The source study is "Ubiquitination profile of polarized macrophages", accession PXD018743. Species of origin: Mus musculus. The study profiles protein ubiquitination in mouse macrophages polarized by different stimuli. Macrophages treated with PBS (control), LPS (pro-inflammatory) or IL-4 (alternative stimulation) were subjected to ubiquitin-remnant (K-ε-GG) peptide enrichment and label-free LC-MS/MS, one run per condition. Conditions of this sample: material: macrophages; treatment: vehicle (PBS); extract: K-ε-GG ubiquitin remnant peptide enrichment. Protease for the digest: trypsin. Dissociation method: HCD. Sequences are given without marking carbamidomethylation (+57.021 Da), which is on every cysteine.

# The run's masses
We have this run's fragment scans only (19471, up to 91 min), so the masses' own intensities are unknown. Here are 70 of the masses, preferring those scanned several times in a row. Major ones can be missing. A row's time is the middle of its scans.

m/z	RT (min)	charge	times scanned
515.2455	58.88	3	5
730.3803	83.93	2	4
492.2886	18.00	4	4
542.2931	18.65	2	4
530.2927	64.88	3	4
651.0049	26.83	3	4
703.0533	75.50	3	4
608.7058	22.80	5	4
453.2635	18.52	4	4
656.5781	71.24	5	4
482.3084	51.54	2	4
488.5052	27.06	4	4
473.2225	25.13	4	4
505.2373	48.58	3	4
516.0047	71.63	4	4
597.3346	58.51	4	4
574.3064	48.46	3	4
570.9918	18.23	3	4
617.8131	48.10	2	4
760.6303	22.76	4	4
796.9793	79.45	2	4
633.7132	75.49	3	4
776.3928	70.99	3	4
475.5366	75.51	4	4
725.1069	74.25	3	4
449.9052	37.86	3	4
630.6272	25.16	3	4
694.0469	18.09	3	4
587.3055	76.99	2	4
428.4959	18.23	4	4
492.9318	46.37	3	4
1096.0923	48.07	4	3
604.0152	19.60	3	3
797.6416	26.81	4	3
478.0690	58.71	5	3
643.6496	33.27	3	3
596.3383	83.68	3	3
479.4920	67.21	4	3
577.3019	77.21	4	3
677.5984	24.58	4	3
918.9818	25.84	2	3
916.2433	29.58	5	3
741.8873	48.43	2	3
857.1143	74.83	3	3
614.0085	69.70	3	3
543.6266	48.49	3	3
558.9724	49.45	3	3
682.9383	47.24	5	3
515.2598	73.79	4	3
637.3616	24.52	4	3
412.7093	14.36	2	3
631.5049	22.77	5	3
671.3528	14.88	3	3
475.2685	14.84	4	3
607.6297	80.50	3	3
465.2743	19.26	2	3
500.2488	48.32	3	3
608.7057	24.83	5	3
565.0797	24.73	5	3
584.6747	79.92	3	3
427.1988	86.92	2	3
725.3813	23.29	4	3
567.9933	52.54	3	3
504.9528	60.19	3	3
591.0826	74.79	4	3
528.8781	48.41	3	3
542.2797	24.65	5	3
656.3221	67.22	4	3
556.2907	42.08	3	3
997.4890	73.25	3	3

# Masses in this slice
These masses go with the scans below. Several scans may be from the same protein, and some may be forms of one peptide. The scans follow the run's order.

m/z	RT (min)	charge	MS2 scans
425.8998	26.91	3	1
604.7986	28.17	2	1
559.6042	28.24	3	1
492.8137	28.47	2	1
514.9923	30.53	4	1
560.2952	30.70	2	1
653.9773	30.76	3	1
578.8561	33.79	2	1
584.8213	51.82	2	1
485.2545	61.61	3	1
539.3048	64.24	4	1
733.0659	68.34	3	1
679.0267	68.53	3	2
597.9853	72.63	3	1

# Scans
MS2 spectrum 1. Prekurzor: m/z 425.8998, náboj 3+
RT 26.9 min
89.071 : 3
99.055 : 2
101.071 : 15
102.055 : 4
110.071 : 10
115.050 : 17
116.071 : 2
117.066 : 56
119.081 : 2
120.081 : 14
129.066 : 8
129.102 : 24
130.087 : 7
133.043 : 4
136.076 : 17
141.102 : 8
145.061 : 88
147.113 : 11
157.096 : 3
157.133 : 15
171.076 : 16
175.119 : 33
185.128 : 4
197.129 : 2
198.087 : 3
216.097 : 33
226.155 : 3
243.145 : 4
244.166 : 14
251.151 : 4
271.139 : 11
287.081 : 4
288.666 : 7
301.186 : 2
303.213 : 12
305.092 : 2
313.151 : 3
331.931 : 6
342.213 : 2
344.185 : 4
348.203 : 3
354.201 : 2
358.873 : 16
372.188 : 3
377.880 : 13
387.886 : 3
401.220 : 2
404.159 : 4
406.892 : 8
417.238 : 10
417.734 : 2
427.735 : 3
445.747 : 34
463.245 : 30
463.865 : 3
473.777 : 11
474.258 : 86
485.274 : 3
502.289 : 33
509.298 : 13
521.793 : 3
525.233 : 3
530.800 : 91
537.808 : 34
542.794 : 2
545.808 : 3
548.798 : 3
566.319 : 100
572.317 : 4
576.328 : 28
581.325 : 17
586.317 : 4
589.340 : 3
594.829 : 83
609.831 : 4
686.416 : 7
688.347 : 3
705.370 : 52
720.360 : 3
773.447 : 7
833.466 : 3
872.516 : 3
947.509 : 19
Peak assignments: 101.071 is internal-GA-CO, 102.055 is E immonium, 117.066 is a2, 129.066 is internal-GA, 133.043 is C(cam) immonium, 145.061 is b2, 157.133 is internal-AL-CO, 175.119 is y1, 185.128 is internal-AL, 198.087 is b3-H2O, 216.097 is b3, 288.666 is y4++, 303.213 is y2, 344.185 is y5-H2O++, 354.201 is y7+++, 372.188 is internal-K(+114.04)E, 377.880 is y8+++, 463.245 is y3, 474.258 is y6++, 485.274 is internal-LK(+114.04)E, 521.793 is y7-H2O++, 530.800 is y7++, 566.319 is y8++, 576.328 is y4, 586.317 is y9-NH3++, 594.829 is y9++, 688.347 is y5-NH3, 705.370 is y5, 947.509 is y6
Best hit: SGALK(+114.04)ELCKR
Match confidence: confident, 99%

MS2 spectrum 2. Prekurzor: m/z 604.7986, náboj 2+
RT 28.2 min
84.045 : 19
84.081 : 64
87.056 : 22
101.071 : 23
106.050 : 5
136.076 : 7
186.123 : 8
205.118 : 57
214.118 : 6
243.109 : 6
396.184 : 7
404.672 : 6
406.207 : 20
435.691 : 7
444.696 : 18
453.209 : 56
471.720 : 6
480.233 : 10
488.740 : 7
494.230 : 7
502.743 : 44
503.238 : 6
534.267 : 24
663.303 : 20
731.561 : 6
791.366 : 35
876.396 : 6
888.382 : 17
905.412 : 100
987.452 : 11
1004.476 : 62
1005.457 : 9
Peak assignments: 84.045 is E-H2O immonium, 87.056 is N immonium, 101.071 is Q immonium, 106.050 is y1, 136.076 is Y immonium, 186.123 is internal-NV-CO, 205.118 is y2, 214.118 is internal-NV, 243.109 is internal-QN, 396.184 is b5++, 406.207 is b2, 444.696 is b6-NH3++, 453.209 is b6++, 494.230 is b7-NH3++, 502.743 is b7++, 534.267 is b3, 663.303 is b4, 791.366 is b5, 888.382 is b6-NH3, 905.412 is b6, 987.452 is b7-NH3, 1004.476 is b7
Best hit: K(+114.04)YQEQNVVS
Match confidence: confident, 99%

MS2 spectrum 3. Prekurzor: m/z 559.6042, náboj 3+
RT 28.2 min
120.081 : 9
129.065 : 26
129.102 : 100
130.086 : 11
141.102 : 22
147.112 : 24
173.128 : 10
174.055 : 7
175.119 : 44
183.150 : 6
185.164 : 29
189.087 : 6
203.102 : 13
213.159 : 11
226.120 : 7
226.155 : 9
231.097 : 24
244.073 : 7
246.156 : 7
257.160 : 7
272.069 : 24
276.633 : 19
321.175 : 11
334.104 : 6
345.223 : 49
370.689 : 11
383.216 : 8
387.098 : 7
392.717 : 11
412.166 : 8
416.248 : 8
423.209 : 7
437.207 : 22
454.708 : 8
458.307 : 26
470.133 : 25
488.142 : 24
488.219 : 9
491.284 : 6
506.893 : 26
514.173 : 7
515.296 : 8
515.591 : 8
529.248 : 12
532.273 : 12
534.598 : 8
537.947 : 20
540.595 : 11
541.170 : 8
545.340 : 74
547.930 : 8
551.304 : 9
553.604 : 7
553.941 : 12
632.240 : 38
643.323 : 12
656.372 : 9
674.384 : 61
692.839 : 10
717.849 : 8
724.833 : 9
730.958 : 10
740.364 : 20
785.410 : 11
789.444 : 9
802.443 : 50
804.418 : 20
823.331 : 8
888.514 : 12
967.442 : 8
Peak assignments: 175.119 is y1, 257.160 is y2-NH3, 272.069 is b2-NH3, 345.223 is y3, 387.098 is b3-NH3, 392.717 is y7-H2O++, 458.307 is y4, 488.142 is b4-NH3, 545.340 is y5, 551.304 is y9++, 553.604 is parent-H2O+++, 553.941 is parent-H2O+++ M+1, 656.372 is y6-H2O, 674.384 is y6, 785.410 is y7-NH3, 802.443 is y7
Best hit: QCDTAGK(+114.04)QESIAVR
Match confidence: confident, 99%

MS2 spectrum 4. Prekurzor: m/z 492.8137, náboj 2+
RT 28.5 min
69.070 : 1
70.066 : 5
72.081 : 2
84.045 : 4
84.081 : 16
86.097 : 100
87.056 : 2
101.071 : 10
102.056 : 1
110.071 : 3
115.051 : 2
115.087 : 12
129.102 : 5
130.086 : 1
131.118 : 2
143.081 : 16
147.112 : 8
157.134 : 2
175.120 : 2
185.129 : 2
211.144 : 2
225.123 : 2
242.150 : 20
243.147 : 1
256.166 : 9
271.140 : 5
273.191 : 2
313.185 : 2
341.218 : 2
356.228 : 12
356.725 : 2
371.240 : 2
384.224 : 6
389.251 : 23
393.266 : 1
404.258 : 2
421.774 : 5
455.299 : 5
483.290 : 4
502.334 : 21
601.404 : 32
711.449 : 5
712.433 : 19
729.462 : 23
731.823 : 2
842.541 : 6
Peak assignments: 72.081 is V immonium, 84.045 is Q-NH3 immonium, 84.081 is K-NH3 immonium, 86.097 is L/I immonium, 101.071 is Q immonium, 115.087 is a2, 129.102 is y1-H2O, 130.086 is y1-NH3, 143.081 is b2, 147.112 is y1, 157.134 is internal-AI-CO, 185.129 is internal-AI, 242.150 is internal-IQ, 256.166 is b3, 313.185 is internal-AIQ, 341.218 is internal-IQV, 356.228 is a4, 356.725 is y5-NH3++, 371.240 is y2-H2O, 384.224 is b4, 389.251 is y2, 421.774 is y6++, 455.299 is a5, 483.290 is b5, 502.334 is y3, 601.404 is y4, 712.433 is y5-NH3, 729.462 is y5, 842.541 is y6
Best hit: AAIQVIK(+114.04)K
Match confidence: confident, 99%

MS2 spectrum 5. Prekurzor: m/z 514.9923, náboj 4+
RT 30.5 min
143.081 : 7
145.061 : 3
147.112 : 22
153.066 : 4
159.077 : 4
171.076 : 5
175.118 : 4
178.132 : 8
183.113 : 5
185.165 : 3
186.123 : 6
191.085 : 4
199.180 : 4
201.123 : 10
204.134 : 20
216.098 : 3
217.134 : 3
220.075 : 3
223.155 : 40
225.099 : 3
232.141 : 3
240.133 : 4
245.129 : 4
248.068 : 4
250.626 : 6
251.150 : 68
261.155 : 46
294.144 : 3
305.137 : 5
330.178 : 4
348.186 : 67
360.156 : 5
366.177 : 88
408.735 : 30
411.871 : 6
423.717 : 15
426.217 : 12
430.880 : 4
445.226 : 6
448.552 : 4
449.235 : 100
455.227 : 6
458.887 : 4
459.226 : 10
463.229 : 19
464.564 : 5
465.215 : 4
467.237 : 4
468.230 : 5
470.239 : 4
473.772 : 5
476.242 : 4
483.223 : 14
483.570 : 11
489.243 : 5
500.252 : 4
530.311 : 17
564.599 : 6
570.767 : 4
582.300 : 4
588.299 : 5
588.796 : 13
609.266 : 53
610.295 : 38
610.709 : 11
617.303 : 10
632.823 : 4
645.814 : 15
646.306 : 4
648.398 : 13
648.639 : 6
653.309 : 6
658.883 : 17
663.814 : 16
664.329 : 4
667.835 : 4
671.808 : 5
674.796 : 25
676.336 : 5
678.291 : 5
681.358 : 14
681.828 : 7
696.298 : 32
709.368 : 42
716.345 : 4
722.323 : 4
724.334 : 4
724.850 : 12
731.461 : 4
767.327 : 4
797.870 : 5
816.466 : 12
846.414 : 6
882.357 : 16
Peak assignments: 145.061 is internal-SG, 147.112 is y1, 159.077 is internal-AS, 186.123 is y2-H2O, 204.134 is y2, 217.134 is internal-PF-CO, 220.075 is internal-SC-CO, 223.155 is a2, 225.099 is internal-HS, 245.129 is internal-PF, 248.068 is internal-SC, 251.150 is b2, 261.155 is y3, 305.137 is y6++, 330.178 is y4-H2O, 348.186 is y4, 360.156 is internal-DPF, 366.177 is b3, 423.717 is b7++, 430.880 is b10+++, 445.226 is b4-H2O, 449.235 is y5, 459.226 is internal-DPFV, 463.229 is b4, 467.237 is b8++, 483.223 is y13+++, 483.570 is b12+++, 564.599 is y15+++, 582.300 is a5, 588.299 is b9++, 609.266 is y6, 610.295 is b5, 645.814 is b10++, 674.796 is y12++, 678.291 is y7-H2O, 696.298 is y7, 709.368 is b6, 716.345 is b12-NH3++, 724.334 is y13++, 724.850 is b12++, 767.327 is y8, 797.870 is y14++, 846.414 is b7, 882.357 is y9
Best hit: HLDPFVHSK(+114.04)DASCTSGGK
Match confidence: confident, 99%

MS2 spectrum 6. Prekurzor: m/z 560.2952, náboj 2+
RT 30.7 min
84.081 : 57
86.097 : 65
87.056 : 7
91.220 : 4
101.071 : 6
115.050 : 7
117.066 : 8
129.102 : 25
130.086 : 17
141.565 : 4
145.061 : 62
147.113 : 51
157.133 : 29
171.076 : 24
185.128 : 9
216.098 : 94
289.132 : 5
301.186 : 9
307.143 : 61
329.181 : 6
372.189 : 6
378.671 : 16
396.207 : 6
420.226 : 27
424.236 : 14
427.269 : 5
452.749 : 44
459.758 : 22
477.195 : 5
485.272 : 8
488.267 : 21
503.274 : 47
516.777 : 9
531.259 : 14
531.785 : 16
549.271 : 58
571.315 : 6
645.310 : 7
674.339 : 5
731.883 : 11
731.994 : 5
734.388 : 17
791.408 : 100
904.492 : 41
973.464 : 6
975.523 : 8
Relative to scan 1, the neutral mass is about 156.10 Da lighter. Shared peaks include that scan's b2 and b3. Moved by the same mass: that scan's y2 to 147.113 (y1 here), y3 to 307.143 (y2 here), y4 to 420.226 (y3 here), y5 to 549.271 (y4 here), y6 to 791.408 (y5 here).
Peak assignments: 84.081 is K-NH3 immonium, 86.097 is L/I immonium, 117.066 is a2, 129.102 is y1-H2O, 130.086 is y1-NH3, 145.061 is b2, 147.113 is y1, 157.133 is internal-AL-CO, 185.128 is internal-AL, 216.098 is b3, 289.132 is y2-H2O, 301.186 is a4, 307.143 is y2, 329.181 is b4, 372.189 is internal-K(+114.04)E, 396.207 is y5++, 420.226 is y3, 427.269 is internal-ALK(+114.04), 452.749 is y6++, 485.272 is internal-LK(+114.04)E, 488.267 is y7++, 516.777 is y8++, 531.259 is y4-H2O, 549.271 is y4, 571.315 is b5, 791.408 is y5, 904.492 is y6, 975.523 is y7
Best hit: SGALK(+114.04)ELCK
Match confidence: confident, 99%

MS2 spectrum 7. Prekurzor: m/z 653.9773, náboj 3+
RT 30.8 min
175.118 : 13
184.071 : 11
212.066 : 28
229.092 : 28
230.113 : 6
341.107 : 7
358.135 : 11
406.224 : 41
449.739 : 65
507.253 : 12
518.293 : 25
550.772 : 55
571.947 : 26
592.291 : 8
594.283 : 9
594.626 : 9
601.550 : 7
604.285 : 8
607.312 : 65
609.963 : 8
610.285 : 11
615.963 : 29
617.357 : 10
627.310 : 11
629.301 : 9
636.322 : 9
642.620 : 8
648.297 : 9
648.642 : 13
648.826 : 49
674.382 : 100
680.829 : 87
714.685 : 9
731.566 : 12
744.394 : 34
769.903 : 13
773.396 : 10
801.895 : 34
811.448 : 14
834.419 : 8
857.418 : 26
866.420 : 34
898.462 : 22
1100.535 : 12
Peak assignments: 175.118 is y1, 212.066 is b2-NH3, 229.092 is b2, 341.107 is b3-NH3, 358.135 is b3, 406.224 is y7++, 449.739 is y8++, 507.253 is y9++, 518.293 is y4, 550.772 is y10++, 607.312 is y11++, 615.963 is y15+++, 617.357 is y5, 648.297 is parent-NH3+++, 648.826 is y12-CH4SO++, 674.382 is y6, 680.829 is y12++, 769.903 is y13-CH4SO++, 801.895 is y13++, 811.448 is y7, 834.419 is y14-CH4SO++, 857.418 is y14-H2O++, 866.420 is y14++, 1100.535 is y10
Best hit: NNEK(+114.04)M(+15.99)LSDSHGVETIR
Match confidence: confident, 99%

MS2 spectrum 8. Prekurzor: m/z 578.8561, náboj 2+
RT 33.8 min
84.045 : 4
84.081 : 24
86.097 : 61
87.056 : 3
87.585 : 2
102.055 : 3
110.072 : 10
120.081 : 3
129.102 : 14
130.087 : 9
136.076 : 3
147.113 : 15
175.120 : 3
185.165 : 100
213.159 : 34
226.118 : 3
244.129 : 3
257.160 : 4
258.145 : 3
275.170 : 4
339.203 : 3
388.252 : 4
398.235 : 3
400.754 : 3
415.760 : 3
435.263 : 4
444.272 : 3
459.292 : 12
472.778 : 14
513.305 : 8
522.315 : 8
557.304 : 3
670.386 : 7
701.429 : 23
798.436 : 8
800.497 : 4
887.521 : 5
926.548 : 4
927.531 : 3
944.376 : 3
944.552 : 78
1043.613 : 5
Peak assignments: 84.045 is Q-NH3 immonium, 84.081 is K-NH3 immonium, 86.097 is L/I immonium, 129.102 is y1-H2O, 130.087 is y1-NH3, 147.113 is y1, 185.165 is a2, 213.159 is b2, 226.118 is internal-VGS-H2O, 244.129 is internal-VGS, 257.160 is y2-H2O, 258.145 is y2-NH3, 275.170 is y2, 339.203 is b4-H2O, 388.252 is y3, 400.754 is y6++, 435.263 is y7-H2O++, 444.272 is y7++, 459.292 is y4, 472.778 is y8++, 513.305 is y9-H2O++, 522.315 is y9++, 701.429 is y5, 800.497 is y6, 887.521 is y7, 926.548 is y8-H2O, 927.531 is y8-NH3, 944.552 is y8, 1043.613 is y9
Best hit: LVGSVK(+114.04)ALQK
Match confidence: confident, 99%

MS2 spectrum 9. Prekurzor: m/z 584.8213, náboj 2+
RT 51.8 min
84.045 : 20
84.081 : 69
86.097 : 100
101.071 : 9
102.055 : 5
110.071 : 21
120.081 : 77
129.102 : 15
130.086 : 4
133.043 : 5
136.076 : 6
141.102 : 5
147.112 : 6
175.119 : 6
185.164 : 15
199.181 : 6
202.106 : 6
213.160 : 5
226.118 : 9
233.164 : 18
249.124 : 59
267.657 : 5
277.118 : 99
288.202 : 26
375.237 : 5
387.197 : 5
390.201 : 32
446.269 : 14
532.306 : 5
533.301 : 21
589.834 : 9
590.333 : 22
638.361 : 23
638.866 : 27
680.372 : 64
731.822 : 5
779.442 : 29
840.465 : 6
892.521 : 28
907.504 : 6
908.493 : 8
Peak assignments: 84.045 is E-H2O immonium, 84.081 is K-NH3 immonium, 86.097 is L/I immonium, 102.055 is E immonium, 120.081 is F immonium, 129.102 is y1-H2O, 130.086 is y1-NH3, 147.112 is y1, 185.164 is internal-LV-CO, 213.160 is internal-LV, 249.124 is a2, 277.118 is b2, 387.197 is internal-SGK(+114.04), 390.201 is b3, 446.269 is y3, 533.301 is y4, 680.372 is y5, 779.442 is y6, 892.521 is y7
Best hit: FELVFSGK(+114.04)K
Match confidence: confident, 99%

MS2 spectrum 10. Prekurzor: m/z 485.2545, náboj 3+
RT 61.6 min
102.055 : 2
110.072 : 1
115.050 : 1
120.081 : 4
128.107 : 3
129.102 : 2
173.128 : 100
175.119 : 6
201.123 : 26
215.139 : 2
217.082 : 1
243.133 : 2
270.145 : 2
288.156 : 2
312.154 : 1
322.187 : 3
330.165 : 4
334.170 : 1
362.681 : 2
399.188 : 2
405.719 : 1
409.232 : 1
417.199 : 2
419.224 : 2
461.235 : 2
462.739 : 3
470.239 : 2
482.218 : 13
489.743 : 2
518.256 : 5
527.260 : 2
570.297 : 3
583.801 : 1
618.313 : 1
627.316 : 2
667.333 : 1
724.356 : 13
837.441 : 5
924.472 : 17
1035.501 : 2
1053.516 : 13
Peak assignments: 102.055 is E immonium, 120.081 is F immonium, 173.128 is a2, 175.119 is y1, 201.123 is b2, 215.139 is internal-LE-CO, 217.082 is internal-ES, 243.133 is internal-LE, 270.145 is b3-H2O, 288.156 is b3, 312.154 is internal-SLE-H2O, 322.187 is y2, 330.165 is internal-SLE, 362.681 is y4++, 417.199 is internal-SLES, 419.224 is y5++, 462.739 is y6++, 482.218 is y3, 518.256 is y7-H2O++, 527.260 is y7++, 583.801 is y8++, 618.313 is y9-H2O++, 627.316 is y9++, 724.356 is y4, 837.441 is y5, 924.472 is y6, 1035.501 is y7-H2O, 1053.516 is y7
Best hit: SLSLESLK(+114.04)CFR
Match confidence: confident, 99%

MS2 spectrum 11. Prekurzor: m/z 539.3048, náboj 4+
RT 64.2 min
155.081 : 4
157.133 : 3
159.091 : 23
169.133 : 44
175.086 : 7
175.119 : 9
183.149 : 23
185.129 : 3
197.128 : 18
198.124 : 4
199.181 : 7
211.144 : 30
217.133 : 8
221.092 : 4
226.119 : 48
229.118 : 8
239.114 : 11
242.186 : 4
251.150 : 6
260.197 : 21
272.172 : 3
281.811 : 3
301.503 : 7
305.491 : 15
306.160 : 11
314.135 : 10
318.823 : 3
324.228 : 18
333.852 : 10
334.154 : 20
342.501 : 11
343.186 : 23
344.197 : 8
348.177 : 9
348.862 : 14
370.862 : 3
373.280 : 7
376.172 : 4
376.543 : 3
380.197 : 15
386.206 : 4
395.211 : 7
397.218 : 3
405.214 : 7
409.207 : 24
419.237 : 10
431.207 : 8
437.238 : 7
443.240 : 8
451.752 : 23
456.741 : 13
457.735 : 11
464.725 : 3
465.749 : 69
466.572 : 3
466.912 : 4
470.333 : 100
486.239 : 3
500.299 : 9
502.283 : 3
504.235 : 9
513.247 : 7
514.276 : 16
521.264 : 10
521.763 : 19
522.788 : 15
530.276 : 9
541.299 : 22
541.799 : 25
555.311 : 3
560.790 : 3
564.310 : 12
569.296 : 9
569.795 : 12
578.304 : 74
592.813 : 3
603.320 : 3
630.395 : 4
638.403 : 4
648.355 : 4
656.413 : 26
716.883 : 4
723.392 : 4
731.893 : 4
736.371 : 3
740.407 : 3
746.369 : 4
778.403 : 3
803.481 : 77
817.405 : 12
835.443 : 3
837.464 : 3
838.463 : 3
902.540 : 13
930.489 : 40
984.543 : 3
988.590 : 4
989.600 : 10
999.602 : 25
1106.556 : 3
Peak assignments: 157.133 is internal-AL-CO, 159.091 is W immonium, 169.133 is internal-PV-CO, 183.149 is internal-LP-CO, 185.129 is internal-AL, 197.128 is internal-PV, 198.124 is internal-PQ-CO, 211.144 is internal-LP, 226.119 is internal-PQ, 239.114 is b2, 242.186 is y2-H2O, 260.197 is y2, 306.160 is internal-FW-CO, 324.228 is internal-PLL, 334.154 is internal-FW, 343.186 is b8+++, 344.197 is internal-PVF, 348.177 is a3, 373.280 is y3, 376.172 is b3, 409.207 is b6++, 431.207 is internal-FWP, 456.741 is b7-H2O++, 465.749 is b7++, 470.333 is y4, 504.235 is b4, 514.276 is b8++, 530.276 is internal-PVFW, 569.296 is b9-H2O++, 569.795 is b9-NH3++, 578.304 is b9++, 656.413 is y5, 746.369 is b5, 803.481 is y6, 817.405 is b6, 930.489 is b7, 999.602 is y8
Best hit: HTHQK(+114.04)ALPQPVFWPLLK
Match confidence: confident, 99%

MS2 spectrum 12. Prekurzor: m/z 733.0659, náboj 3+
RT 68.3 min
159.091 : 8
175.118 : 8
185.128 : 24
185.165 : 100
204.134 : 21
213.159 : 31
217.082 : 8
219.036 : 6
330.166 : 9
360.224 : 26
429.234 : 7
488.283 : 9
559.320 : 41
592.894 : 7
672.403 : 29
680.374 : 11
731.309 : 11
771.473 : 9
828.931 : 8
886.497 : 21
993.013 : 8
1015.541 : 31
Peak assignments: 185.128 is internal-IA, 185.165 is a2, 204.134 is y2, 213.159 is b2, 217.082 is internal-SE, 330.166 is internal-ISE, 360.224 is y4, 429.234 is b4, 488.283 is y5, 559.320 is y6, 672.403 is y7, 771.473 is y8, 886.497 is y9, 993.013 is y18++, 1015.541 is y10
Best hit: VISELNGK(+114.04)NIEDVIAQGVGK
Match confidence: confident, 99%

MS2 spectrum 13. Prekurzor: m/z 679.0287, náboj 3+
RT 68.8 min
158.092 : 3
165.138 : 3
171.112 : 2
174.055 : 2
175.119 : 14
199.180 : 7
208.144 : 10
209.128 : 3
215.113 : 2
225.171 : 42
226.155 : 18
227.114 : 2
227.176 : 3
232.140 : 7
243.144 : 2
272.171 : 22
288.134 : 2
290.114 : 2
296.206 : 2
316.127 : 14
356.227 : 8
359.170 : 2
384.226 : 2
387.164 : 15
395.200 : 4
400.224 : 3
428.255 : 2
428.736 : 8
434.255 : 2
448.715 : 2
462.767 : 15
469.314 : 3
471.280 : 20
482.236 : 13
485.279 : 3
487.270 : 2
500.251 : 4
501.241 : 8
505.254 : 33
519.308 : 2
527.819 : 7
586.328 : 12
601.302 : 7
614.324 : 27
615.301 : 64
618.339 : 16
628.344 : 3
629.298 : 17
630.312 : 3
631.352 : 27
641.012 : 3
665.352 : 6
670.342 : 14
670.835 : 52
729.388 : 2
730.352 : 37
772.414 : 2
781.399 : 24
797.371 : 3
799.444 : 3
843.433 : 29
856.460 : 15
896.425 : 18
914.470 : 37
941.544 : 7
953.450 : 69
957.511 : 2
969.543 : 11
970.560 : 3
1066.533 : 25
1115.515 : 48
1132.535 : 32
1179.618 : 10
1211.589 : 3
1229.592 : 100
Peak assignments: 158.092 is y1-NH3, 175.119 is y1, 227.114 is b2-NH3, 428.736 is b6++, 448.715 is y7++, 469.314 is internal-LK(+114.04)L, 485.279 is b7++, 501.241 is b4, 505.254 is y4, 586.328 is a5, 614.324 is b5, 618.339 is y5, 781.399 is y6, 856.460 is b6, 896.425 is y7, 953.450 is y8, 969.543 is b7, 1066.533 is y9, 1179.618 is y10
Best hit: SREQLK(+114.04)LLGDYLGLCR
Match confidence: confident, 99%

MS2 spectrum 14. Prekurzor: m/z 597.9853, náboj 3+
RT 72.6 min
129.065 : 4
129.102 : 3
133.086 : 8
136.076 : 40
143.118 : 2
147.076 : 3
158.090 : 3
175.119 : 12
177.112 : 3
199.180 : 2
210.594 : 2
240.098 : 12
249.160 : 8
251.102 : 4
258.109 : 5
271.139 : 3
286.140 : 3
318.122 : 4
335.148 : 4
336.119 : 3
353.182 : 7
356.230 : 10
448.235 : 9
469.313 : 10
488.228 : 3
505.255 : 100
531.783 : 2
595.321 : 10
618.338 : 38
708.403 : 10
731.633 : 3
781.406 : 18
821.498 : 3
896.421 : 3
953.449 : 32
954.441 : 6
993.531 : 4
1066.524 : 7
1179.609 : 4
Compared with scan 13, the neutral mass is about 243.13 Da lighter. The peaks in common include scan 13's y1, y4, y5, y6, y7, y8, y9 and y10. Moved by the same mass: that scan's b4 to 258.109 (b2 here).
Peak assignments: 136.076 is Y immonium, 158.090 is y1-NH3, 175.119 is y1, 240.098 is b2-H2O, 258.109 is b2, 286.140 is internal-LGD, 318.122 is y2-NH3, 335.148 is y2, 336.119 is internal-GDY, 353.182 is b3-H2O, 356.230 is internal-LK(+114.04), 448.235 is y3, 469.313 is internal-LK(+114.04)L, 488.228 is y4-NH3, 505.255 is y4, 595.321 is b4-H2O, 618.338 is y5, 708.403 is b5-H2O, 781.406 is y6, 821.498 is b6-H2O, 896.421 is y7, 953.449 is y8, 993.531 is b8-H2O, 1066.524 is y9, 1179.609 is y10
Best hit: EQLK(+114.04)LLGDYLGLCR
Match confidence: confident, 99%

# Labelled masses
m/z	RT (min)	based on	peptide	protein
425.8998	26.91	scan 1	SGALK(+114.04)ELCKR	Plekhm1
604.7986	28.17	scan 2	K(+114.04)YQEQNVVS	Plekhm1
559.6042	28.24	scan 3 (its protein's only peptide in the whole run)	QCDTAGK(+114.04)QESIAVR	Aspscr1 (rests on one peptide)
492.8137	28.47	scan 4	AAIQVIK(+114.04)K	Plekhm1
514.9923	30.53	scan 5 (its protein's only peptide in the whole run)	HLDPFVHSK(+114.04)DASCTSGGK	Pikfyve (rests on one peptide)
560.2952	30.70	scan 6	SGALK(+114.04)ELCK	Plekhm1
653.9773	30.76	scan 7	NNEK(+114.04)M(+15.99)LSDSHGVETIR	Plekhm1
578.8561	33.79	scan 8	LVGSVK(+114.04)ALQK	Plekhm1
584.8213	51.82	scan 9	FELVFSGK(+114.04)K	Plekhm1
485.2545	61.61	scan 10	SLSLESLK(+114.04)CFR	Plekhm1
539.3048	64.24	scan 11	HTHQK(+114.04)ALPQPVFWPLLK	Plekhm1
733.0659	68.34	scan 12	VISELNGK(+114.04)NIEDVIAQGVGK	Rplp2
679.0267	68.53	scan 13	SREQLK(+114.04)LLGDYLGLCR	Plekhm1
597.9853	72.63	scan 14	EQLK(+114.04)LLGDYLGLCR	Plekhm1

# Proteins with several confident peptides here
- Scans 1, 2, 4, 6, 7, 8, 9, 10, 11, 13 and 14: 11 peptides of Pleckstrin homology domain-containing family M member 1 (Plekhm1, Q7TSI1). These scans cover residues 12-19, 21-30, 77-93, 611-619, 722-732, 735-750, 939-964 and 1066-1074 of its 1074 residues.